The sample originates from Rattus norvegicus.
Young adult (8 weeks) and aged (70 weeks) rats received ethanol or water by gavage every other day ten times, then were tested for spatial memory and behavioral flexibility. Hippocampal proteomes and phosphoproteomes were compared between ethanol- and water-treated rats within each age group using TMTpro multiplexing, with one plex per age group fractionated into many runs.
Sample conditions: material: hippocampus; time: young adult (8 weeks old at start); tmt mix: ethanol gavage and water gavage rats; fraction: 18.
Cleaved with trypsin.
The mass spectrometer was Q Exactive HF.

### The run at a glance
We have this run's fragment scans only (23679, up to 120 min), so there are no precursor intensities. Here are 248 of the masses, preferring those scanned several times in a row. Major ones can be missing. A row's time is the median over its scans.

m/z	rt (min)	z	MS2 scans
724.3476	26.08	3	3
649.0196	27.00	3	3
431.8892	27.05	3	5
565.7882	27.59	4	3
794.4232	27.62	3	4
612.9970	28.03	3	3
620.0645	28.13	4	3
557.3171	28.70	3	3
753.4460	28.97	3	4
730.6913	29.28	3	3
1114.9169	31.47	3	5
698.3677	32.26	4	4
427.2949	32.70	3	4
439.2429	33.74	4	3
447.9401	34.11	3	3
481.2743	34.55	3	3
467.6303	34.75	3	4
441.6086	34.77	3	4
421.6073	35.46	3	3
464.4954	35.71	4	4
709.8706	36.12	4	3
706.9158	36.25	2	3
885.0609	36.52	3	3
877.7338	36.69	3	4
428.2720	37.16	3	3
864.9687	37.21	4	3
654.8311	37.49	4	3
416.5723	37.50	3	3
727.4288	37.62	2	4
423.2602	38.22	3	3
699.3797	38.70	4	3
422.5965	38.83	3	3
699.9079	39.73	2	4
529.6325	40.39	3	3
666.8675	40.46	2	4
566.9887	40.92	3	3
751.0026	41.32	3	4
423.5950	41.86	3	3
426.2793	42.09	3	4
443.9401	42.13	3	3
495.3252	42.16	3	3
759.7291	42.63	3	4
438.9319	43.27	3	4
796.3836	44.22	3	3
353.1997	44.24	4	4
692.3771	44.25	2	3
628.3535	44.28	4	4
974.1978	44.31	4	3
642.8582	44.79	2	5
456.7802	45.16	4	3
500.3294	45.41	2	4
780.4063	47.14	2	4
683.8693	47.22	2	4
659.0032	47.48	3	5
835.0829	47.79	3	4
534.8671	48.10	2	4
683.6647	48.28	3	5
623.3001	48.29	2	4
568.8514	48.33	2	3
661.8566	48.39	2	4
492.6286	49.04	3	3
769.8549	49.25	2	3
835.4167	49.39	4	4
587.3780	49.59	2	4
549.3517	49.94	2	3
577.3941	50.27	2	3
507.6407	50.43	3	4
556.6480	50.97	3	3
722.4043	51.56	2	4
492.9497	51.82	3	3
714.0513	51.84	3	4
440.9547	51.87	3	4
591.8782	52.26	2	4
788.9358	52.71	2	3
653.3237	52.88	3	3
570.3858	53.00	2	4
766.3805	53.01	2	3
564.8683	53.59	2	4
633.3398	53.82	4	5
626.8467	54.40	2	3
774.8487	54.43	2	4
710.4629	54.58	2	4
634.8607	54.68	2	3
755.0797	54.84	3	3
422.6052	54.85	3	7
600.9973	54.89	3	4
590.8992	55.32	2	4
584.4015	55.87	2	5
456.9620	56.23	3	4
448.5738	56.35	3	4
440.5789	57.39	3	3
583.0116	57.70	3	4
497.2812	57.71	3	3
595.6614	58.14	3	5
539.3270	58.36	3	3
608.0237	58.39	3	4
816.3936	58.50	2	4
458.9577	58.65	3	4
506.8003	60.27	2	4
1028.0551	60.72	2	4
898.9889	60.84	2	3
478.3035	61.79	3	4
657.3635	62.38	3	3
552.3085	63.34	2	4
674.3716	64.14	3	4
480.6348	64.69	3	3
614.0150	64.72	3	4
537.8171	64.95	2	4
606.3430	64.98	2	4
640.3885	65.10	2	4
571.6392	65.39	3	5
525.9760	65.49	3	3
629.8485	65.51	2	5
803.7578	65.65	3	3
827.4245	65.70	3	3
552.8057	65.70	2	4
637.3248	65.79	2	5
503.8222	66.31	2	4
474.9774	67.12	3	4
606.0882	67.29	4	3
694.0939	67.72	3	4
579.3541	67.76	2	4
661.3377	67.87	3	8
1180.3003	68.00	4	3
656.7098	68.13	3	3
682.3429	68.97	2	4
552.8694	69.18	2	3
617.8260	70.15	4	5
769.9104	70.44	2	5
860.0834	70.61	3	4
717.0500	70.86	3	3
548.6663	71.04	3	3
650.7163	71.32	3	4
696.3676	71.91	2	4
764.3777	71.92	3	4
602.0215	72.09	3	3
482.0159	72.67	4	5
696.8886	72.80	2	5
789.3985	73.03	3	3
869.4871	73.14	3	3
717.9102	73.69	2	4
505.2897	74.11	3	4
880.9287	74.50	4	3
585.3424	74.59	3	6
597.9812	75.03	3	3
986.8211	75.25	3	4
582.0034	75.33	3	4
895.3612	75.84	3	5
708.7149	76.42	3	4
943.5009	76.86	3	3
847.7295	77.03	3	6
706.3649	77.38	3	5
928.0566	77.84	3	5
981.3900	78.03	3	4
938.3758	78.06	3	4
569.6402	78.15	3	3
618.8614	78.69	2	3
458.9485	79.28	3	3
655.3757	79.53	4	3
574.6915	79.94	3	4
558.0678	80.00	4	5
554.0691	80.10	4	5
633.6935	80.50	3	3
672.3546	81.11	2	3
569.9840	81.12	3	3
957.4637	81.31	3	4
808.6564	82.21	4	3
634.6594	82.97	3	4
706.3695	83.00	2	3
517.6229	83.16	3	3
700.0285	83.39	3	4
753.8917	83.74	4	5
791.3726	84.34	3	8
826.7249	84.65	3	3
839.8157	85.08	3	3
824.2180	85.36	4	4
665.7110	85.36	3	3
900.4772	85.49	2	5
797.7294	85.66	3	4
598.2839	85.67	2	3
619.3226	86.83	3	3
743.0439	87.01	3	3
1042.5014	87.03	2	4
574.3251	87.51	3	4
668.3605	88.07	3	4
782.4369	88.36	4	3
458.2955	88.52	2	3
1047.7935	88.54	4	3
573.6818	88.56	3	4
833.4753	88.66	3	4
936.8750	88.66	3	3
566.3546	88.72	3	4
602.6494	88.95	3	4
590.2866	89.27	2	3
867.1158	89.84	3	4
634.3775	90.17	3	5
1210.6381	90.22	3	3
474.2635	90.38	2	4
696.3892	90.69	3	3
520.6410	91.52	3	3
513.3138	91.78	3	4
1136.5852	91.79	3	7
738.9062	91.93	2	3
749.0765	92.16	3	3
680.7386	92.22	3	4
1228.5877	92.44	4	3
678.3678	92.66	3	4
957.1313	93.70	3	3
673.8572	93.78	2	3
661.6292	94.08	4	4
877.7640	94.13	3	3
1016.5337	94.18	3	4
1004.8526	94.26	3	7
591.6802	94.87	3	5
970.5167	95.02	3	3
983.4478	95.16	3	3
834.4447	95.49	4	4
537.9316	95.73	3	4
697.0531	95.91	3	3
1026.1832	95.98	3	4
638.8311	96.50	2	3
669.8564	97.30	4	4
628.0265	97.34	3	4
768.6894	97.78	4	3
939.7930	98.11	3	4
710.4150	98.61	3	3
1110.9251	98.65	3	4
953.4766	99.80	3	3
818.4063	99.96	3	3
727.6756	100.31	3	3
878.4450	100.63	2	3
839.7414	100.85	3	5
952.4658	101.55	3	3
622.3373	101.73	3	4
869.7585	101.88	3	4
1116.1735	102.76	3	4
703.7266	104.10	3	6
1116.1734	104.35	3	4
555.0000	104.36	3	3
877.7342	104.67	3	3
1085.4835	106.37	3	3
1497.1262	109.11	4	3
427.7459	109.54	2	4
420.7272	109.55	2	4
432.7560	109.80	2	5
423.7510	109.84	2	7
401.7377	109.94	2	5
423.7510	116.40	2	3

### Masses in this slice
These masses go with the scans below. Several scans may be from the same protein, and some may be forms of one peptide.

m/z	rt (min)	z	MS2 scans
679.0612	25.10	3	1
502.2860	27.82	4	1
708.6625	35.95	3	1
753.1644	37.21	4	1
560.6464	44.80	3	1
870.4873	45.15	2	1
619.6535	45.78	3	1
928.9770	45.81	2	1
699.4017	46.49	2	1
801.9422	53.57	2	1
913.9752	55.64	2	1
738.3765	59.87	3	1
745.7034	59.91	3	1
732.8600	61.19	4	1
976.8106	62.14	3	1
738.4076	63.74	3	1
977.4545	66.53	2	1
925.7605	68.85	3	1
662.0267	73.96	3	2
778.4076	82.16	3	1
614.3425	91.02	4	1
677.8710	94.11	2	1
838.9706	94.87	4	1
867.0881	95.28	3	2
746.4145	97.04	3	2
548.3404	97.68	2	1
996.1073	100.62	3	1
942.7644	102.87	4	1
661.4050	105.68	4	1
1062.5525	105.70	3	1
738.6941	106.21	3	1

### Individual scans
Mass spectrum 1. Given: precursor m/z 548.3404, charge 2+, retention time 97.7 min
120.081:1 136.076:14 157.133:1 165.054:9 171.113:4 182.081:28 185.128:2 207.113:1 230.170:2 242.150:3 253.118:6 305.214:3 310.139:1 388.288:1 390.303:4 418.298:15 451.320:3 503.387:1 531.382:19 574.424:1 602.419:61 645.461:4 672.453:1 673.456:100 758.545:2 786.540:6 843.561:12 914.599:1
Top candidate: [+304.2071]-LIAALGAY
Reliability: possible
Other contenders: [+304.2071]-ILAAIGAY (possible)
Marked peaks for the first candidate: 136.076 -> imm Y, 157.133 -> internal IA-CO, 171.113 -> internal LG, 182.081 -> y1+, 185.128 -> internal IA, 242.150 -> internal ALG, 253.118 -> y2+, 305.214 -> cleaved tag, 310.139 -> y3+, 390.303 -> a1+, 418.298 -> b1+, 503.387 -> a2+, 531.382 -> b2+, 574.424 -> a3+, 602.419 -> b3+, 645.461 -> a4+, 673.456 -> b4+, 758.545 -> a5+, 786.540 -> b5+, 843.561 -> b6+, 914.599 -> b7+

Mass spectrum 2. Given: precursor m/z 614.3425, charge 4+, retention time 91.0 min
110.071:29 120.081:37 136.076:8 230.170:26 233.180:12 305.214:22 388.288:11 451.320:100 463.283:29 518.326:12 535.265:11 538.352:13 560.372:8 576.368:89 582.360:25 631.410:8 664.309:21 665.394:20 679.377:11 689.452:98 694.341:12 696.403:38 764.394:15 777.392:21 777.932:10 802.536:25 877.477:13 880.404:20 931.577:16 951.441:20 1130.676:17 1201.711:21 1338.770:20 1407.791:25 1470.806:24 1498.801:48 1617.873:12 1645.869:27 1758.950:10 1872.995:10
Top candidate: [+304.2071]-SALLLEQAAHC[+57.0215]FINMK[+304.2071]
Reliability: confident
Marked peaks: 110.071 -> imm H, 120.081 -> imm F, 305.214 -> cleaved tag, 451.320 -> y1+, 463.283 -> b2+, 576.368 -> b3+, 582.360 -> y2+, 679.377 -> y3-NH3+, 689.452 -> b4+, 696.403 -> y3+, 802.536 -> b5+, 931.577 -> b6+, 1130.676 -> b8+, 1201.711 -> b9+, 1338.770 -> b10+, 1470.806 -> a11+, 1498.801 -> b11+, 1617.873 -> a12+, 1645.869 -> b12+, 1758.950 -> b13+, 1872.995 -> b14+
Probably mixed in: [+304.2071]-MEEADALIESLC[+57.0215]R (3+), giving 535.265 -> y4+, 664.309 -> y5+, 694.341 -> b3+, 777.392 -> y6+, 880.404 -> b5+, 951.441 -> b6+

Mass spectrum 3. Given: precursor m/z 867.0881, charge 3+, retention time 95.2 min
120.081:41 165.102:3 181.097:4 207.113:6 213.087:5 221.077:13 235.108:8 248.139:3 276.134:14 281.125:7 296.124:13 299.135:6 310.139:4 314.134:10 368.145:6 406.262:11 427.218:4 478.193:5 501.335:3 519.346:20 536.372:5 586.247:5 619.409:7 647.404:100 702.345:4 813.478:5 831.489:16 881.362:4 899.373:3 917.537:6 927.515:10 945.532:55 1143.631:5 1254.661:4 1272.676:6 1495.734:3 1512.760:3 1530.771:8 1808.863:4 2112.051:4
Top candidate: [+304.2071]-TLQPSNPTEGSNPDTLFQFSD
Reliability: confident
Marked peaks: 120.081 -> imm F, 207.113 -> internal FS-CO, 213.087 -> internal PD, 221.077 -> y2+, 235.108 -> internal FS, 248.139 -> internal FQ-CO, 276.134 -> internal FQ, 281.125 -> internal PSN-H2O, 296.124 -> internal PDT-H2O, 299.135 -> internal PSN, 314.134 -> internal PDT, 368.145 -> y3+, 406.262 -> b1+, 427.218 -> internal PDTL, 478.193 -> y4-H2O+, 501.335 -> b2-H2O+, 519.346 -> b2+, 586.247 -> internal PTEGSN, 619.409 -> a3+, 647.404 -> b3+, 702.345 -> internal PDTLFQ, 813.478 -> b5-H2O+, 831.489 -> b5+, 917.537 -> a6+, 927.515 -> b6-H2O+, 945.532 -> b6+, 1143.631 -> b8+, 1254.661 -> b9-H2O+, 1272.676 -> b9+, 1512.760 -> b12-H2O+, 1530.771 -> b12+

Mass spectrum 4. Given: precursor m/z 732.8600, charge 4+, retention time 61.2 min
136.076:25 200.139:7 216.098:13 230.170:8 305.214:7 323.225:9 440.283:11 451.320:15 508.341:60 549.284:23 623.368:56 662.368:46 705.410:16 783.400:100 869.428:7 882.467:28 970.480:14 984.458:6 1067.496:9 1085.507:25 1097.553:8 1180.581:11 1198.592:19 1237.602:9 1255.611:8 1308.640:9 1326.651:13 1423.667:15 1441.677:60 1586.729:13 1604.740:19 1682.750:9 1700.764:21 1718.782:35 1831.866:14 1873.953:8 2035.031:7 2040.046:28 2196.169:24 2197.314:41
Top candidate: [+304.2071]-TGGTYGEDLGADYNLSQVC[+57.0215]DGK[+304.2071]
Reliability: confident
Marked peaks: 136.076 -> imm Y, 216.098 -> internal SQ, 305.214 -> cleaved tag, 451.320 -> y1+, 508.341 -> y2+, 549.284 -> y7++, 623.368 -> y3+, 783.400 -> y4+, 882.467 -> y5+, 970.480 -> b7+, 1067.496 -> b8-H2O+, 1085.507 -> b8+, 1097.553 -> y7+, 1180.581 -> b9-H2O+, 1198.592 -> b9+, 1237.602 -> b10-H2O+, 1255.611 -> b10+, 1308.640 -> b11-H2O+, 1326.651 -> b11+, 1423.667 -> b12-H2O+, 1441.677 -> b12+, 1586.729 -> b13-H2O+, 1604.740 -> b13+, 1700.764 -> b14-H2O+, 1718.782 -> b14+, 1831.866 -> b15+

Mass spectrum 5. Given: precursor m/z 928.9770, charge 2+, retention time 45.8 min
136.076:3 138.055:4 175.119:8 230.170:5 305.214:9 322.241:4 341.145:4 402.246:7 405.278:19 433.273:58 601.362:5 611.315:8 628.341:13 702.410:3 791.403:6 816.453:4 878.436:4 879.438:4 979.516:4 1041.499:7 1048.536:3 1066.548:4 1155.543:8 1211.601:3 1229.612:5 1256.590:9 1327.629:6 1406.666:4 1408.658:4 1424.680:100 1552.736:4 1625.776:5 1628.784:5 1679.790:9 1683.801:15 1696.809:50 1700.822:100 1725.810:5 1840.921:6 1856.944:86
Top candidate: [+304.2071]-QPATNYSYPENIR
Reliability: confident
Marked peaks: 136.076 -> imm Y, 175.119 -> y1+, 305.214 -> cleaved tag, 341.145 -> internal PEN, 402.246 -> y3+, 405.278 -> a1+, 433.273 -> b1+, 601.362 -> b3+, 611.315 -> y5-NH3+, 628.341 -> y5+, 702.410 -> b4+, 791.403 -> y6+, 816.453 -> b5+, 878.436 -> y7+, 879.438 -> y7+ 13C, 979.516 -> b6+, 1041.499 -> y8+, 1048.536 -> b7-H2O+, 1066.548 -> b7+, 1155.543 -> y9+, 1211.601 -> b8-H2O+, 1229.612 -> b8+, 1256.590 -> y10+, 1327.629 -> y11+, 1406.666 -> y12-H2O+, 1424.680 -> y12+, 1552.736 -> b11-NH3+, 1856.944 -> p+

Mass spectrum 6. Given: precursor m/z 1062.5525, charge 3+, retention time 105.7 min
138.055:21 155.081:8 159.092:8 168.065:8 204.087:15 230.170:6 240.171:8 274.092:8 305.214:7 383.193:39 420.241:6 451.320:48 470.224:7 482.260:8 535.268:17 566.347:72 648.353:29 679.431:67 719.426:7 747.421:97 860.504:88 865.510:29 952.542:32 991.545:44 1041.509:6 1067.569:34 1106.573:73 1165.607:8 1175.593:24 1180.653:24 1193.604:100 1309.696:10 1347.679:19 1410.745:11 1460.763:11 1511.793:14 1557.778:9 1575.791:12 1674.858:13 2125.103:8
Top candidate: [+304.2071]-DDLVLMDSPGIDVTTELDSWIDK[+304.2071]
Reliability: confident
Marked peaks: 155.081 -> internal PG, 159.092 -> imm W, 305.214 -> cleaved tag, 383.193 -> internal PGID, 420.241 -> b1+, 451.320 -> y1+, 482.260 -> internal PGIDV, 535.268 -> b2+, 566.347 -> y2+, 648.353 -> b3+, 679.431 -> y3+, 719.426 -> a4+, 747.421 -> b4+, 860.504 -> b5+, 865.510 -> y4+, 952.542 -> y5+, 991.545 -> b6+, 1067.569 -> y6+, 1106.573 -> b7+, 1165.607 -> a8+, 1175.593 -> b8-H2O+, 1180.653 -> y7+, 1193.604 -> b8+, 1309.696 -> y8+, 1347.679 -> b10+, 1410.745 -> y9+, 1460.763 -> b11+, 1511.793 -> y10+, 1557.778 -> b12-H2O+, 1575.791 -> b12+, 1674.858 -> b13+

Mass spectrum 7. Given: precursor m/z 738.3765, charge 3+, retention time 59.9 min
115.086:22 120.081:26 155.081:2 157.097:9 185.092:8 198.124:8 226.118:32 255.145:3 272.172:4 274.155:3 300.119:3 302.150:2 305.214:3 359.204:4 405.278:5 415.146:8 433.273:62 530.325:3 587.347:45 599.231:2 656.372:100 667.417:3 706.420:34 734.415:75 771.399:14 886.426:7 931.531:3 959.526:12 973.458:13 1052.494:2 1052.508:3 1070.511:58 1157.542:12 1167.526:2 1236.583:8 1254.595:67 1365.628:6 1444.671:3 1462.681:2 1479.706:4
Top candidate: [+304.2071]-QPGFPQPSPSDDPSLSPR
Reliability: confident
Marked peaks: 120.081 -> imm F, 155.081 -> internal PG, 157.097 -> internal PS-CO, 185.092 -> internal PS, 198.124 -> internal PQ-CO, 226.118 -> internal PQ, 255.145 -> y2-NH3+, 272.172 -> y2+, 300.119 -> internal PSD, 302.150 -> internal PGF, 305.214 -> cleaved tag, 359.204 -> y3+, 405.278 -> a1+, 415.146 -> internal PSDD, 433.273 -> b1+, 530.325 -> b2+, 587.347 -> b3+, 599.231 -> internal PSPSDD, 656.372 -> y6+, 706.420 -> a4+, 734.415 -> b4+, 771.399 -> y7+, 886.426 -> y8+, 931.531 -> a6+, 959.526 -> b6+, 973.458 -> y9+, 1052.494 -> y10-H2O+, 1070.511 -> y10+, 1157.542 -> y11+, 1236.583 -> y12-H2O+, 1254.595 -> y12+, 1365.628 -> y13-NH3+, 1462.681 -> y14-NH3+, 1479.706 -> y14+

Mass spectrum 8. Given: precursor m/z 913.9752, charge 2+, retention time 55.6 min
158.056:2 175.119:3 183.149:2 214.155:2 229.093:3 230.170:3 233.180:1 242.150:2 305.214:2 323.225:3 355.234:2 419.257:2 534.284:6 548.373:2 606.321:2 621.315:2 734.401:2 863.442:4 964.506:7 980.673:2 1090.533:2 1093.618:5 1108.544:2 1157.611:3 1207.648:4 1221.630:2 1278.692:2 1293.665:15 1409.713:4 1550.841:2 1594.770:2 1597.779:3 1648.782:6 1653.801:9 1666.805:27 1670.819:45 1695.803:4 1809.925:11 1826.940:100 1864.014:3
Top candidate: [+304.2071]-NDSLESTGLGLSSSR
Reliability: confident
Marked peaks: 175.119 -> y1+, 305.214 -> cleaved tag, 419.257 -> b1+, 534.284 -> b2+, 606.321 -> y6+, 621.315 -> b3+, 734.401 -> b4+, 863.442 -> b5+, 964.506 -> y10+, 1090.533 -> b8-H2O+, 1108.544 -> b8+, 1221.630 -> b9+, 1293.665 -> y13+, 1826.940 -> p+

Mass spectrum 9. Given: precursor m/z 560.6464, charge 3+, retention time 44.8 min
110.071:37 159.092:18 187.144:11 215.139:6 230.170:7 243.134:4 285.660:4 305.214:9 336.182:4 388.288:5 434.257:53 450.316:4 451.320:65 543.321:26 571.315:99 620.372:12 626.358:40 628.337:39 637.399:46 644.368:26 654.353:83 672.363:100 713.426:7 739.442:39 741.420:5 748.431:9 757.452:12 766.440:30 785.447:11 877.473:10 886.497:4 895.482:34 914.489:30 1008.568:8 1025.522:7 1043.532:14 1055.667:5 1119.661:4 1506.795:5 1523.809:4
Top candidate: [+304.2071]-EHTIEEWK[+304.2071]
Reliability: confident
Marked peaks: 110.071 -> imm H, 159.092 -> imm W, 187.144 -> internal TI-CO, 215.139 -> internal TI, 243.134 -> internal IE, 305.214 -> cleaved tag, 434.257 -> b1+, 451.320 -> y1+, 543.321 -> a2+, 571.315 -> b2+, 620.372 -> y2-NH3+, 637.399 -> y2+, 644.368 -> a3+, 654.353 -> b3-H2O+, 672.363 -> b3+, 748.431 -> y3-H2O+, 757.452 -> a4+, 766.440 -> y3+, 785.447 -> b4+, 877.473 -> y4-H2O+, 886.497 -> a5+, 895.482 -> y4+, 914.489 -> b5+, 1008.568 -> y5+, 1025.522 -> b6-H2O+, 1043.532 -> b6+

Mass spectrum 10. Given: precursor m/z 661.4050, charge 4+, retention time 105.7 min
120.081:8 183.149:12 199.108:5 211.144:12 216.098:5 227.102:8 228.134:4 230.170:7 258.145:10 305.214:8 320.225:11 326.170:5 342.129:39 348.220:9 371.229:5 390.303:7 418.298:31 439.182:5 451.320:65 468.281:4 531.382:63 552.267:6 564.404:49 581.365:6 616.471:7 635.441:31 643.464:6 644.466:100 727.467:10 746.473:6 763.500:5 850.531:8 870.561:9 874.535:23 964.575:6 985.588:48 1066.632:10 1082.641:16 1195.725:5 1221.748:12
Top candidate: [+304.2071]-LLLPEDPLISGLLNSQALK[+304.2071]
Reliability: confident
Marked peaks: 183.149 -> internal LP-CO, 199.108 -> internal PE-CO, 211.144 -> internal LP, 216.098 -> internal SQ, 227.102 -> internal PE, 228.134 -> internal LN, 258.145 -> internal ISG, 305.214 -> cleaved tag, 326.170 -> internal DPL, 342.129 -> internal PED, 371.229 -> internal LISG, 390.303 -> a1+, 418.298 -> b1+, 439.182 -> internal PEDP, 451.320 -> y1+, 468.281 -> internal PLISG, 531.382 -> b2+, 552.267 -> internal PEDPL, 564.404 -> y2+, 581.365 -> internal PLISGL, 616.471 -> a3+, 635.441 -> y3+, 644.466 -> b3+, 746.473 -> y4-NH3+, 763.500 -> y4+, 850.531 -> y5+, 870.561 -> b5+, 964.575 -> y6+, 985.588 -> b6+, 1082.641 -> b7+, 1195.725 -> b8+

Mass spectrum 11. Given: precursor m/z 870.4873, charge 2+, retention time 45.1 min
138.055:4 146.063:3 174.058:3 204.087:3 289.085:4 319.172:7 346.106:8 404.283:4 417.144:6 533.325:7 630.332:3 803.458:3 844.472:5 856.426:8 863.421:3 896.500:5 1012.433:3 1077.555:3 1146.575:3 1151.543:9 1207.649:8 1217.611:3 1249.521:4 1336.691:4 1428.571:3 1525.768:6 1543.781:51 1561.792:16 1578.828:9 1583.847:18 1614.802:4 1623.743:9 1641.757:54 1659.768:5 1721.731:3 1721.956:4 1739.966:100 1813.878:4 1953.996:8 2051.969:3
Top candidate: [+304.2071]-VEPVDASGTEK[+304.2071]
Reliability: probable
Marked peaks: 404.283 -> b1+, 533.325 -> b2+, 844.472 -> b5+, 896.500 -> y6+, 1207.649 -> y9+, 1336.691 -> y10+, 1739.966 -> p+

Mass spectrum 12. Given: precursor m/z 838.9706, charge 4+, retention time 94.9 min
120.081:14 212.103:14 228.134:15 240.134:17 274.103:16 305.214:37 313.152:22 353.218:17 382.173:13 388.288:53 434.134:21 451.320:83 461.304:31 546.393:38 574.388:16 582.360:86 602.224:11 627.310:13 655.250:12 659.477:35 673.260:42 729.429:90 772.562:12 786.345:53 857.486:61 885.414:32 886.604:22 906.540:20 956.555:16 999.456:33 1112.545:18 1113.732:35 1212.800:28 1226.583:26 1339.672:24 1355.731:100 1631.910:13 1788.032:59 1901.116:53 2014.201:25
Top candidate: SGEC[+57.0215]PAAIVGGINLLLK[+304.2071]PNTSVQFMK[+304.2071]
Reliability: confident
Marked peaks: 120.081 -> imm F, 212.103 -> internal PN, 228.134 -> internal IN, 240.134 -> internal PAA, 274.103 -> b3+, 305.214 -> cleaved tag, 313.152 -> internal PNT, 353.218 -> internal PAAI, 434.134 -> b4+, 451.320 -> y1+, 546.393 -> internal LK[+304.2071], 582.360 -> y2+, 602.224 -> b6+, 627.310 -> internal PNTSVQ, 655.250 -> b7-H2O+, 659.477 -> internal LLK[+304.2071], 673.260 -> b7+, 729.429 -> y3+, 772.562 -> internal LLLK[+304.2071], 786.345 -> b8+, 857.486 -> y4+, 885.414 -> b9+, 956.555 -> y5+, 999.456 -> b11+, 1112.545 -> b12+, 1226.583 -> b13+, 1339.672 -> b14+, 1355.731 -> y9+, 1788.032 -> y10+, 1901.116 -> y11+, 2014.201 -> y12+

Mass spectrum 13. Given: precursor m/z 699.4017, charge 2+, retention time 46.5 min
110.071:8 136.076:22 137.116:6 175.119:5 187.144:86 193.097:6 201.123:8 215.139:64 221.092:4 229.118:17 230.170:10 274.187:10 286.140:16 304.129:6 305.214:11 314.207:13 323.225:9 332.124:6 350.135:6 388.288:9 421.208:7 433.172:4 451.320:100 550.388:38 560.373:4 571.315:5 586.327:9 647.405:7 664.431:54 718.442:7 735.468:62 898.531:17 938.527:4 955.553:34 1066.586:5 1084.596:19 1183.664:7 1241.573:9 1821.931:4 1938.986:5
Top candidate: TIVEGYANVK[+304.2071]
Reliability: confident
Marked peaks: 136.076 -> imm Y, 187.144 -> a2+, 193.097 -> internal GY-CO, 201.123 -> internal VE-CO, 215.139 -> b2+, 221.092 -> internal GY, 229.118 -> internal VE, 286.140 -> internal VEG, 305.214 -> cleaved tag, 314.207 -> b3+, 332.124 -> internal EGY-H2O, 350.135 -> internal EGY, 451.320 -> y1+, 550.388 -> y2+, 647.405 -> y3-NH3+, 664.431 -> y3+, 718.442 -> y4-NH3+, 735.468 -> y4+, 898.531 -> y5+, 938.527 -> y6-NH3+, 955.553 -> y6+, 1066.586 -> y7-H2O+, 1084.596 -> y7+, 1183.664 -> y8+

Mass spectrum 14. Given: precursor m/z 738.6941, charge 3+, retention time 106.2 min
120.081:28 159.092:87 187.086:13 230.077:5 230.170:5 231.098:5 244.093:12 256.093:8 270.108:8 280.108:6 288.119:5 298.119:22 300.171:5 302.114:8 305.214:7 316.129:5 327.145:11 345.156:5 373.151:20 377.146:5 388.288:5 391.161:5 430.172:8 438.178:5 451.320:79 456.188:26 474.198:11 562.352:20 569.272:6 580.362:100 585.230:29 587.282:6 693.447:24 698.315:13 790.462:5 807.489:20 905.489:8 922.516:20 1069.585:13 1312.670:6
Top candidate: [+42.0106]-SWGTELWDQFDNLEK[+304.2071]
Reliability: confident
Marked peaks: 120.081 -> imm F, 159.092 -> imm W, 230.077 -> internal DN, 231.098 -> internal TE, 244.093 -> internal DQ, 270.108 -> internal GTE-H2O, 288.119 -> internal GTE, 298.119 -> b2-H2O+, 300.171 -> internal LW, 302.114 -> internal WD, 305.214 -> cleaved tag, 316.129 -> b2+, 345.156 -> a3+, 373.151 -> b3+, 377.146 -> internal FDN, 391.161 -> internal DQF, 430.172 -> internal WDQ, 451.320 -> y1+, 456.188 -> b4-H2O+, 474.198 -> b4+, 562.352 -> y2-H2O+, 580.362 -> y2+, 585.230 -> b5-H2O+, 693.447 -> y3+, 698.315 -> b6-H2O+, 790.462 -> y4-NH3+, 807.489 -> y4+, 905.489 -> y5-NH3+, 922.516 -> y5+, 1069.585 -> y6+, 1312.670 -> y8+

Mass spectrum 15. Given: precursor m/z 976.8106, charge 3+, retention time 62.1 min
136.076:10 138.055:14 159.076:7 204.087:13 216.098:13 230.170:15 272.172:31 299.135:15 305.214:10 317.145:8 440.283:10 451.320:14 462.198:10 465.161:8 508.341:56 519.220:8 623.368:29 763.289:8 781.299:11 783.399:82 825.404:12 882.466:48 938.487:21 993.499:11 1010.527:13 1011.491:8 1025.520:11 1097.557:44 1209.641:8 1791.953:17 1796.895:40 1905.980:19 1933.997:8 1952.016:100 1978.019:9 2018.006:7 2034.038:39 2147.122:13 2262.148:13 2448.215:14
Same neutral mass as scan 4, at another charge. Shared peaks include that scan's y1+, y2+, y3+, y4+, y5+ and y7+.
Top candidate: [+304.2071]-TGGTYGEDLGADYNLSQVC[+57.0215]DGK[+304.2071]
Reliability: probable
Marked peaks: 136.076 -> imm Y, 216.098 -> internal GGT, 305.214 -> cleaved tag, 451.320 -> y1+, 465.161 -> internal YGED, 508.341 -> y2+, 623.368 -> y3+, 783.399 -> y4+, 882.466 -> y5+, 993.499 -> y6-NH3+, 1010.527 -> y6+, 1097.557 -> y7+

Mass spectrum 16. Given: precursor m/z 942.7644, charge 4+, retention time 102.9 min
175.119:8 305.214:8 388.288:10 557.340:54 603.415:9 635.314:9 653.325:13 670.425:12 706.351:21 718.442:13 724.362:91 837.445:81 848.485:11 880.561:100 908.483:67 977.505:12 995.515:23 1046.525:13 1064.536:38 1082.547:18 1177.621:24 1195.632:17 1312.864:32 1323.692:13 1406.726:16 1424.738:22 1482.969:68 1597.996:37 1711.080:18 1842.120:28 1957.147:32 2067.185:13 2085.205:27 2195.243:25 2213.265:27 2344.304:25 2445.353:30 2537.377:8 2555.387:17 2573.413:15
Top candidate: [+304.2071]-C[+57.0215]STAIASSLQTMQQDMIDGLK[+304.2071]PLLPVSVR
Reliability: confident
Marked peaks: 175.119 -> y1+, 305.214 -> cleaved tag, 557.340 -> y5+, 603.415 -> internal GLK[+304.2071], 635.314 -> b3-H2O+, 653.325 -> b3+, 670.425 -> y6+, 706.351 -> b4-H2O+, 718.442 -> internal DGLK[+304.2071], 724.362 -> b4+, 837.445 -> b5+, 880.561 -> y8+, 908.483 -> b6+, 977.505 -> b7-H2O+, 995.515 -> b7+, 1064.536 -> b8-H2O+, 1082.547 -> b8+, 1177.621 -> b9-H2O+, 1195.632 -> b9+, 1312.864 -> y9+, 1323.692 -> b10+, 1406.726 -> b11-H2O+, 1424.738 -> b11+, 1482.969 -> y11+, 1597.996 -> y12+, 1711.080 -> y13+, 1842.120 -> y14+, 1957.147 -> y15+, 2067.185 -> y16-H2O+, 2085.205 -> y16+, 2195.243 -> y17-H2O+, 2213.265 -> y17+, 2344.304 -> y18+, 2445.353 -> y19+, 2555.387 -> y20-H2O+, 2573.413 -> y20+

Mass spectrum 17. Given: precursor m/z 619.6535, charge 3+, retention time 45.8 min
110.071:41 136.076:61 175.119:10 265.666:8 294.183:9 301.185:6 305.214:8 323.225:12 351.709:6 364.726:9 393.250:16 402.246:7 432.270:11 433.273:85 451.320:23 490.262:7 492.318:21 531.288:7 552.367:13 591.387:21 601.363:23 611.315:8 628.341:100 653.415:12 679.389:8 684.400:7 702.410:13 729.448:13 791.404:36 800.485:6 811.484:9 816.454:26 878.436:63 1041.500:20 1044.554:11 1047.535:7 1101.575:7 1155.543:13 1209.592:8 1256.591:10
Same neutral mass as scan 5, in a different charge state and at about the same time. The peaks in common include scan 5's y1+, y3+, y5+, y6+, y7+, y8+, y9+ and y10+.
Top candidate: [+304.2071]-QPATNYSYPENIR
Reliability: confident
Marked peaks: 136.076 -> imm Y, 175.119 -> y1+, 305.214 -> cleaved tag, 402.246 -> y3+, 433.273 -> b1+, 531.288 -> y4+, 601.363 -> b3+, 611.315 -> y5-NH3+, 628.341 -> y5+, 684.400 -> b4-H2O+, 702.410 -> b4+, 791.404 -> y6+, 816.454 -> b5+, 878.436 -> y7+, 1041.500 -> y8+, 1155.543 -> y9+, 1256.591 -> y10+

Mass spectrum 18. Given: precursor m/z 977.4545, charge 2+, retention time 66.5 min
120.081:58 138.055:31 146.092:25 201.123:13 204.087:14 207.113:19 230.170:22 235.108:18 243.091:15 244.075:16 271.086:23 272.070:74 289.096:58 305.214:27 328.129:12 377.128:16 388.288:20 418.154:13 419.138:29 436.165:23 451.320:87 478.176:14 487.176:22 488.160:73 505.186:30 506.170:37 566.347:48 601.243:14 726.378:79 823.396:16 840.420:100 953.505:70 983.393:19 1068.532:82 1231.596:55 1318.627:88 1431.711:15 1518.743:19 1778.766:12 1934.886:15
Top candidate: QC[+57.0215]FSLSYDLNC[+57.0215]DK[+304.2071]
Reliability: confident
Marked peaks: 120.081 -> imm F, 201.123 -> internal SL, 207.113 -> internal FS-CO, 235.108 -> internal FS, 271.086 -> b2-H2O+, 272.070 -> b2-NH3+, 289.096 -> b2+, 305.214 -> cleaved tag, 418.154 -> b3-H2O+, 419.138 -> b3-NH3+, 436.165 -> b3+, 451.320 -> y1+, 505.186 -> b4-H2O+, 506.170 -> b4-NH3+, 566.347 -> y2+, 726.378 -> y3+, 823.396 -> y4-NH3+, 840.420 -> y4+, 953.505 -> y5+, 983.393 -> b8-H2O+, 1068.532 -> y6+, 1231.596 -> y7+, 1318.627 -> y8+, 1431.711 -> y9+, 1518.743 -> y10+

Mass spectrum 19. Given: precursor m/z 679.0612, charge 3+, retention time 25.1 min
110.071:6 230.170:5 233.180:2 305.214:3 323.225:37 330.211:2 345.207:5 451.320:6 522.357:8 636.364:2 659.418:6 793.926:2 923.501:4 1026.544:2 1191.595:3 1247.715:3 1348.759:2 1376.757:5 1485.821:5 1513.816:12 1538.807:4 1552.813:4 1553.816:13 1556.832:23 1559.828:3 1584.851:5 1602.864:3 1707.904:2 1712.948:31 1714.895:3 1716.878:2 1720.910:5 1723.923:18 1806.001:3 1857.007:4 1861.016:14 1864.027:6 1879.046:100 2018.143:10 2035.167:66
Top candidate: [+304.2071]-LSRPFQNQTHAK[+304.2071]
Reliability: probable
Marked peaks: 110.071 -> imm H, 305.214 -> cleaved tag, 330.211 -> y3++, 451.320 -> y1+, 522.357 -> y2+, 659.418 -> y3+, 1348.759 -> a9+, 1376.757 -> b9+, 1485.821 -> a10+, 1513.816 -> b10+, 1584.851 -> b11+, 2035.167 -> p+

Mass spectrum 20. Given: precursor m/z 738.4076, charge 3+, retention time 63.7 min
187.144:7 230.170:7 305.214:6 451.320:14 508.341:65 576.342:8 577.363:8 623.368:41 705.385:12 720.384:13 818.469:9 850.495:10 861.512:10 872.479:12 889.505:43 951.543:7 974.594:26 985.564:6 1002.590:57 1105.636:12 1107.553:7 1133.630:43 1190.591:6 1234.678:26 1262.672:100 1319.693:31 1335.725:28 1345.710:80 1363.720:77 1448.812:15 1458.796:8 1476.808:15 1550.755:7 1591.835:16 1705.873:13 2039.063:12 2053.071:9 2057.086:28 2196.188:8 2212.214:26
Top candidate: [+304.2071]-RDEIAIMETINN[+0.9840]GK[+304.2071]
Reliability: confident
Marked peaks: 305.214 -> cleaved tag, 451.320 -> y1+, 508.341 -> y2+, 576.342 -> b2+, 623.368 -> y3+, 705.385 -> b3+, 720.384 -> y4-NH3+, 818.469 -> b4+, 850.495 -> y5+, 861.512 -> a5+, 872.479 -> b5-NH3+, 889.505 -> b5+, 951.543 -> y6+, 974.594 -> a6+, 985.564 -> b6-NH3+, 1002.590 -> b6+, 1105.636 -> a7+, 1133.630 -> b7+, 1234.678 -> a8+, 1262.672 -> b8+, 1335.725 -> a9+, 1345.710 -> b9-H2O+, 1363.720 -> b9+, 1448.812 -> a10+, 1458.796 -> b10-H2O+, 1476.808 -> b10+, 1705.873 -> b12+

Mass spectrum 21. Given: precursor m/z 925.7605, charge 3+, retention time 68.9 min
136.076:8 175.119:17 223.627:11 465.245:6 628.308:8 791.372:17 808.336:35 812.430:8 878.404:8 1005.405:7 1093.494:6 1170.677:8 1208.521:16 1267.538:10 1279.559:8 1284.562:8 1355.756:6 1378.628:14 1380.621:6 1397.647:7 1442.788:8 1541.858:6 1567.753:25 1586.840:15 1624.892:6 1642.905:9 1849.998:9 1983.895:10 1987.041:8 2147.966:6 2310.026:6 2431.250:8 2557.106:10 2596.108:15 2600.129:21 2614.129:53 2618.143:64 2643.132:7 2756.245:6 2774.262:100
Top candidate: [+304.2071]-C[+57.0215]YYSNTDAVIYVVDSC[+57.0215]DRDR
Reliability: confident
Marked peaks: 136.076 -> imm Y, 175.119 -> y1+, 223.627 -> y3++, 465.245 -> b1+, 628.308 -> b2+, 791.372 -> b3+, 808.336 -> y6+, 878.404 -> b4+, 1005.405 -> y8-NH3+, 1093.494 -> b6+, 1208.521 -> b7+, 1267.538 -> y10-NH3+, 1279.559 -> b8+, 1284.562 -> y10+, 1378.628 -> b9+, 1380.621 -> y11-NH3+, 1397.647 -> y11+, 1567.753 -> y13+, 2147.966 -> y18+

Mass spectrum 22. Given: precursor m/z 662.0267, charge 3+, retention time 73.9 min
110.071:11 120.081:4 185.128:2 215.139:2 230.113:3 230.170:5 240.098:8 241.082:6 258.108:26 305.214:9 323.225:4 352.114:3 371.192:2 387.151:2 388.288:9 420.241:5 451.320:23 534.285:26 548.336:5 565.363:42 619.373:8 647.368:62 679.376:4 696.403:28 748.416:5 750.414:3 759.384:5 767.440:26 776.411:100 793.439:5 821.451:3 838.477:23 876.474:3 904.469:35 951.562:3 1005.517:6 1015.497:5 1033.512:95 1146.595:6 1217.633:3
Top candidate: [+304.2071]-DNLEQEIAAMNK[+304.2071]
Reliability: confident
Marked peaks: 185.128 -> internal IA, 230.113 -> internal EQ-CO, 240.098 -> internal EQ-H2O, 258.108 -> internal EQ, 305.214 -> cleaved tag, 371.192 -> internal LEQ, 387.151 -> internal EQE, 420.241 -> b1+, 451.320 -> y1+, 534.285 -> b2+, 548.336 -> y2-NH3+, 565.363 -> y2+, 619.373 -> a3+, 647.368 -> b3+, 679.376 -> y3-NH3+, 696.403 -> y3+, 748.416 -> a4+, 750.414 -> y4-NH3+, 759.384 -> b4-NH3+, 767.440 -> y4+, 776.411 -> b4+, 821.451 -> y5-NH3+, 838.477 -> y5+, 876.474 -> a5+, 904.469 -> b5+, 951.562 -> y6+, 1005.517 -> a6+, 1015.497 -> b6-H2O+, 1033.512 -> b6+, 1146.595 -> b7+, 1217.633 -> b8+

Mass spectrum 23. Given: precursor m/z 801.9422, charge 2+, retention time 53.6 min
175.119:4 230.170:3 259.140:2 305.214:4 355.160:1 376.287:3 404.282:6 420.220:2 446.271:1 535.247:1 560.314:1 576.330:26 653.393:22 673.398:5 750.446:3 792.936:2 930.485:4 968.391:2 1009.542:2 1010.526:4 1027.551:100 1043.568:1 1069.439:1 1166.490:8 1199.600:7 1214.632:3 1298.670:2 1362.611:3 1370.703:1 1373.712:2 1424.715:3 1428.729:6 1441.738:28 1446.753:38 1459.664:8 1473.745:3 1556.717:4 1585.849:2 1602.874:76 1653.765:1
Top candidate: [+304.2071]-VGDPQELNGITR
Reliability: confident
Marked peaks: 175.119 -> y1+, 259.140 -> y2-NH3+, 305.214 -> cleaved tag, 355.160 -> internal PQE, 376.287 -> a1+, 404.282 -> b1+, 446.271 -> y4+, 560.314 -> y5+, 576.330 -> b3+, 673.398 -> y6+, 792.936 -> p-H2O++, 930.485 -> b6+, 1009.542 -> y9-H2O+, 1010.526 -> y9-NH3+, 1027.551 -> y9+, 1043.568 -> b7+, 1199.600 -> y11+, 1214.632 -> b9+, 1602.874 -> p+

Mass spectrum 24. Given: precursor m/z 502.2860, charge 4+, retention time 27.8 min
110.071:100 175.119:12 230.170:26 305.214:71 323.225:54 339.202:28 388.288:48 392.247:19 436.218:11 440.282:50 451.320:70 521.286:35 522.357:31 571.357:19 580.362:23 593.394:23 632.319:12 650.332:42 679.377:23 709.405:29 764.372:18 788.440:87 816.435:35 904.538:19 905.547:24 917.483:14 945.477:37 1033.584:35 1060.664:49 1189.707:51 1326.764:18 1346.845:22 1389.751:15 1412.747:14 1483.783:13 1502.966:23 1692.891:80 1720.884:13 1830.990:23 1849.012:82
Top candidate: [+304.2071]-SEENTK[+304.2071]EEK[+304.2071]
Reliability: confident
Marked peaks: 305.214 -> cleaved tag, 392.247 -> b1+, 451.320 -> y1+, 521.286 -> b2+, 571.357 -> y4++, 580.362 -> y2+, 632.319 -> b3-H2O+, 650.332 -> b3+, 709.405 -> y3+, 764.372 -> b4+

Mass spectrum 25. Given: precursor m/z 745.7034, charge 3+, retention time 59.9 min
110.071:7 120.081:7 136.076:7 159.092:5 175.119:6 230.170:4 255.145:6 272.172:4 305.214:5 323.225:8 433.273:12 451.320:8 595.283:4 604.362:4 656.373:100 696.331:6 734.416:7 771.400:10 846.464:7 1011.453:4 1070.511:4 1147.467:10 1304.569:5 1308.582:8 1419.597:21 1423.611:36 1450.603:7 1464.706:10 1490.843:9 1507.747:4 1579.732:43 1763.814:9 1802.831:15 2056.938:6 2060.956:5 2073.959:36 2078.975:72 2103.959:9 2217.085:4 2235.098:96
Top candidate: [+304.2071]-QPGFPQPSPSDDPSLSPR + a sodium ion in place of a proton (+21.982 Da) (site open)
Reliability: possible
Marked peaks: 120.081 -> imm F, 175.119 -> y1+, 255.145 -> y2-NH3+, 272.172 -> y2+, 305.214 -> cleaved tag, 433.273 -> b1+, 656.373 -> y6+, 734.416 -> b4+, 771.400 -> y7+, 1464.706 -> b11+, 1579.732 -> b12+, 1763.814 -> b14+, 1802.831 -> y17+, 2235.098 -> p+

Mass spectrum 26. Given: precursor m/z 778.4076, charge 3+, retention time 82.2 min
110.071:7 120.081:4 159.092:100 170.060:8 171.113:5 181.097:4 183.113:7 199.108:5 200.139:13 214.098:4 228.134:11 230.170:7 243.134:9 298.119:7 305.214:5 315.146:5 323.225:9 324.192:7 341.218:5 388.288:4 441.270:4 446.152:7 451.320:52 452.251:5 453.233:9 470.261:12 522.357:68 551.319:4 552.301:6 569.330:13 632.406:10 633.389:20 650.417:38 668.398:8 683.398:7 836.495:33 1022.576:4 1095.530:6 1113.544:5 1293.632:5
Top candidate: QVLEVVSQDDPTWWQAK[+304.2071]
Reliability: confident
Marked peaks: 159.092 -> imm W, 171.113 -> internal PT-CO, 181.097 -> internal PT-H2O, 199.108 -> internal PT, 200.139 -> a2+, 228.134 -> b2+, 243.134 -> internal LE, 305.214 -> cleaved tag, 315.146 -> internal WQ, 324.192 -> b3-NH3+, 341.218 -> b3+, 441.270 -> internal VLEV, 446.152 -> internal SQDD, 451.320 -> y1+, 452.251 -> b4-H2O+, 453.233 -> b4-NH3+, 470.261 -> b4+, 522.357 -> y2+, 551.319 -> b5-H2O+, 552.301 -> b5-NH3+, 569.330 -> b5+, 632.406 -> y3-H2O+, 633.389 -> y3-NH3+, 650.417 -> y3+, 668.398 -> b6+, 836.495 -> y4+, 1022.576 -> y5+, 1095.530 -> b10-H2O+, 1113.544 -> b10+, 1293.632 -> b12-H2O+

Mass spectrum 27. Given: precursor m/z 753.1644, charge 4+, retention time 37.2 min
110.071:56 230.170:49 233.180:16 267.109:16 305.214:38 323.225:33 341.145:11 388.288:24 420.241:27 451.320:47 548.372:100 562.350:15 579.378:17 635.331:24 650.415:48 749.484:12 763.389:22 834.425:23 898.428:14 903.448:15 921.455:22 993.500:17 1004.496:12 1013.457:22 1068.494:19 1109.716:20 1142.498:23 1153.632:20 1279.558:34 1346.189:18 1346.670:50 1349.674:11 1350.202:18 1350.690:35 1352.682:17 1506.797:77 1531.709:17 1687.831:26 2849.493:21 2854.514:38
Top candidate: [+304.2071]-DGK[+304.2071]EDETSTDVDEK[+304.2071]PK[+304.2071]
Reliability: probable
Marked peaks: 305.214 -> cleaved tag, 420.241 -> b1+, 451.320 -> y1+, 548.372 -> y2+, 1109.716 -> y4+, 1153.632 -> b5+

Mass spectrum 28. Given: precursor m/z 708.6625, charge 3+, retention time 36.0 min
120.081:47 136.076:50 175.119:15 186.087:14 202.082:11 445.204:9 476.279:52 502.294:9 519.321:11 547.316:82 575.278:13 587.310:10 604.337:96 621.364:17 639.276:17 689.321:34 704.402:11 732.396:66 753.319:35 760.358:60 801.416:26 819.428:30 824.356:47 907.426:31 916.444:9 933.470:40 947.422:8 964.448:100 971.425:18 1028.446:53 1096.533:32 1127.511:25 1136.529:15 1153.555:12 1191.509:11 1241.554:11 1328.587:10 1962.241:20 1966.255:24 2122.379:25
Top candidate: [+304.2071]-GNAGQSNYGFANSTM[+15.9949]ER
Reliability: confident
Marked peaks: 120.081 -> imm F, 136.076 -> imm Y, 175.119 -> y1+, 186.087 -> internal NA, 202.082 -> internal SN, 476.279 -> b2+, 519.321 -> a3+, 547.316 -> b3+, 575.278 -> y5-CH4SO+, 587.310 -> b4-NH3+, 604.337 -> b4+, 639.276 -> y5+, 689.321 -> y6-CH4SO+, 704.402 -> a5+, 732.396 -> b5+, 753.319 -> y6+, 760.358 -> y7-CH4SO+, 801.416 -> b6-H2O+, 819.428 -> b6+, 824.356 -> y7+, 907.426 -> y8-CH4SO+, 916.444 -> b7-NH3+, 933.470 -> b7+, 964.448 -> y9-CH4SO+, 971.425 -> y8+, 1028.446 -> y9+, 1096.533 -> b8+, 1127.511 -> y10-CH4SO+, 1136.529 -> b9-NH3+, 1153.555 -> b9+, 1191.509 -> y10+, 1241.554 -> y11-CH4SO+, 1328.587 -> y12-CH4SO+

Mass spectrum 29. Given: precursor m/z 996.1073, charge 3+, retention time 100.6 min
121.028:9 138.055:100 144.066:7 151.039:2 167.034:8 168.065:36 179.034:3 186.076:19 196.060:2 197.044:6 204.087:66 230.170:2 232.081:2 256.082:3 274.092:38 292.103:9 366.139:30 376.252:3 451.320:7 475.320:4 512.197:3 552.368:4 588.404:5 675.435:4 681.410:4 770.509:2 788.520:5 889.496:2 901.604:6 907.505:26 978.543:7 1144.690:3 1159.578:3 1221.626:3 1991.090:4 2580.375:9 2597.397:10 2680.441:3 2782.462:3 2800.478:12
Top candidate: not identified

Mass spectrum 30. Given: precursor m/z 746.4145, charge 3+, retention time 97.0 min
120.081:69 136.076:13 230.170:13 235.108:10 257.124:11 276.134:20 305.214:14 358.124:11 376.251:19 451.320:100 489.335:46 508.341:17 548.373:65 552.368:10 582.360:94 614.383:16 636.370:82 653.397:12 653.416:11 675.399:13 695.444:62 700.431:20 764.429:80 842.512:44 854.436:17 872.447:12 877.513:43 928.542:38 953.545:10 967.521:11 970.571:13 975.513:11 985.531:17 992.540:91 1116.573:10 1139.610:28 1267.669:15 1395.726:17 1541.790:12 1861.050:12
Top candidate: [+304.2071]-ALM[+15.9949]QLDFQQFLMK[+304.2071]
Reliability: confident
Marked peaks: 120.081 -> imm F, 257.124 -> internal QQ, 276.134 -> internal FQ, 305.214 -> cleaved tag, 376.251 -> b1+, 451.320 -> y1+, 489.335 -> b2+, 582.360 -> y2+, 636.370 -> b3+, 695.444 -> y3+, 700.431 -> b4-CH4SO+, 764.429 -> b4+, 842.512 -> y4+, 877.513 -> b5+, 928.542 -> b6-CH4SO+, 953.545 -> y5-NH3+, 970.571 -> y5+, 975.513 -> b6-NH3+, 992.540 -> b6+, 1139.610 -> b7+, 1267.669 -> b8+, 1395.726 -> b9+

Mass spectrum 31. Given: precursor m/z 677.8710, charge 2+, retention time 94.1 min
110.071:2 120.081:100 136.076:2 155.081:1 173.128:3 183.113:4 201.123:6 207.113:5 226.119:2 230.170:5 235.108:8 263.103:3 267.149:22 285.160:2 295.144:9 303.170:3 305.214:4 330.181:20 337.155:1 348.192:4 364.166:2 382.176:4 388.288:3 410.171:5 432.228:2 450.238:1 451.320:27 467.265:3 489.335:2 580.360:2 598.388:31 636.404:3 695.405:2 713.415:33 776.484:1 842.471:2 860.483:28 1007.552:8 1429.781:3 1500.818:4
Top candidate: LSFFFDFK[+304.2071]
Reliability: confident
Marked peaks: 120.081 -> imm F, 173.128 -> a2+, 183.113 -> b2-H2O+, 201.123 -> b2+, 207.113 -> internal SF-CO, 235.108 -> internal SF, 263.103 -> internal FD, 267.149 -> internal FF-CO, 295.144 -> internal FF, 305.214 -> cleaved tag, 330.181 -> b3-H2O+, 348.192 -> b3+, 364.166 -> internal SFF-H2O, 382.176 -> internal SFF, 410.171 -> internal FFD, 451.320 -> y1+, 598.388 -> y2+, 695.405 -> y3-H2O+, 713.415 -> y3+, 842.471 -> y4-H2O+, 860.483 -> y4+, 1007.552 -> y5+

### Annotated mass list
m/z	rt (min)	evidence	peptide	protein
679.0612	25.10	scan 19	[+304.2071]-LSRPFQNQTHAK[+304.2071]	Mapk10 (or a close relative)
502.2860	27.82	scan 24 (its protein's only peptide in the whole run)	[+304.2071]-SEENTK[+304.2071]EEK[+304.2071]	St13 (rests on one peptide)
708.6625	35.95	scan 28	[+304.2071]-GNAGQSNYGFANSTM[+15.9949]ER	Fasn
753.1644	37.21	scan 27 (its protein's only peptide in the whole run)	[+304.2071]-DGK[+304.2071]EDETSTDVDEK[+304.2071]PK[+304.2071]	Slc16a1 (rests on one peptide)
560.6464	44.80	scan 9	[+304.2071]-EHTIEEWK[+304.2071]	Mapk10 (or a close relative)
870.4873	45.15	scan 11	[+304.2071]-VEPVDASGTEK[+304.2071]	Aldh9a1
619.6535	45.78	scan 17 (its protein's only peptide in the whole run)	[+304.2071]-QPATNYSYPENIR	Sphkap (rests on one peptide)
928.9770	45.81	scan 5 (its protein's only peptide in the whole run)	[+304.2071]-QPATNYSYPENIR	Sphkap (rests on one peptide)
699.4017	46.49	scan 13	TIVEGYANVK[+304.2071]	Vps50
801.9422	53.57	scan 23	[+304.2071]-VGDPQELNGITR	Fasn
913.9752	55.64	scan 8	[+304.2071]-NDSLESTGLGLSSSR	Vps50
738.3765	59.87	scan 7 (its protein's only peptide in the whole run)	[+304.2071]-QPGFPQPSPSDDPSLSPR	Ppp1r14a (rests on one peptide)
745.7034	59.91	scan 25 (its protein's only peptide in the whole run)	[+304.2071]-QPGFPQPSPSDDPSLSPR with a sodium ion in place of a proton (+21.982 Da) (unlocalised) (only a guess)	Ppp1r14a, if the peptide is right (rests on one peptide)
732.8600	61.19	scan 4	[+304.2071]-TGGTYGEDLGADYNLSQVC[+57.0215]DGK[+304.2071]	Fasn
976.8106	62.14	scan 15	[+304.2071]-TGGTYGEDLGADYNLSQVC[+57.0215]DGK[+304.2071]	Fasn
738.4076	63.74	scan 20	[+304.2071]-RDEIAIMETINN[+0.9840]GK[+304.2071]	Aldh9a1
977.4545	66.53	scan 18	QC[+57.0215]FSLSYDLNC[+57.0215]DK[+304.2071]	Mfn2
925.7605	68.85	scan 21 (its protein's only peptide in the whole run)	[+304.2071]-C[+57.0215]YYSNTDAVIYVVDSC[+57.0215]DRDR	Arl1 (rests on one peptide)
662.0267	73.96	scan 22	[+304.2071]-DNLEQEIAAMNK[+304.2071]	Mfn2
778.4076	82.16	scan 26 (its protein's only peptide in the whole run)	QVLEVVSQDDPTWWQAK[+304.2071]	Mpp3 (rests on one peptide)
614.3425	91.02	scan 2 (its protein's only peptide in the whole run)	[+304.2071]-SALLLEQAAHC[+57.0215]FINMK[+304.2071]	Trappc8 (rests on one peptide)
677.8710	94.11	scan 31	LSFFFDFK[+304.2071]	Fasn
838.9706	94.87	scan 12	SGEC[+57.0215]PAAIVGGINLLLK[+304.2071]PNTSVQFMK[+304.2071]	Fasn
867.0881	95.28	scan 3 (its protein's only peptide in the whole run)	[+304.2071]-TLQPSNPTEGSNPDTLFQFSD	Rps6ka5 (rests on one peptide)
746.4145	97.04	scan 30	[+304.2071]-ALM[+15.9949]QLDFQQFLMK[+304.2071]	Vps50
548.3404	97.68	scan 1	[+304.2071]-LIAALGAY (I or L uncertain)	Ptprn2 (or a close relative)
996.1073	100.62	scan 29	unknown	-
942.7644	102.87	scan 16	[+304.2071]-C[+57.0215]STAIASSLQTMQQDMIDGLK[+304.2071]PLLPVSVR	Mfn2
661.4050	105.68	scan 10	[+304.2071]-LLLPEDPLISGLLNSQALK[+304.2071]	Fasn
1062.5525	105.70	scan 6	[+304.2071]-DDLVLMDSPGIDVTTELDSWIDK[+304.2071]	a variant or close relative of Mfn2
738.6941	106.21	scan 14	[+42.0106]-SWGTELWDQFDNLEK[+304.2071]	Fnbp1

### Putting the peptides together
- Scans 4, 10, 12, 15, 23, 28 and 31: 6 peptides of Fatty acid synthase (Fasn, P12785). These scans cover residues 144-151, 177-202, 299-310, 1202-1220, 2021-2037 and 2444-2465 of its 2505 residues.
- Scans 6, 16, 18 and 22: 4 peptides of Mitofusin-2 (Mfn2, Q8R500) or of its close relatives.
- Scans 8, 13 and 30: 3 peptides of Syndetin (Vps50, F1LSG8). These scans cover residues 657-671, 858-867 and 875-887 of its 964 residues.
- Scans 9 and 19: 2 peptides of Mitogen-activated protein kinase 10 (Mapk10, P49187). These scans cover residues 95-106 and 384-391 of its 464 residues. Each could also come from a close relative.
- Scans 11 and 20: 2 peptides of 4-trimethylaminobutyraldehyde dehydrogenase (Aldh9a1, Q9JLJ3). These scans cover residues 20-30 and 88-101 of its 494 residues.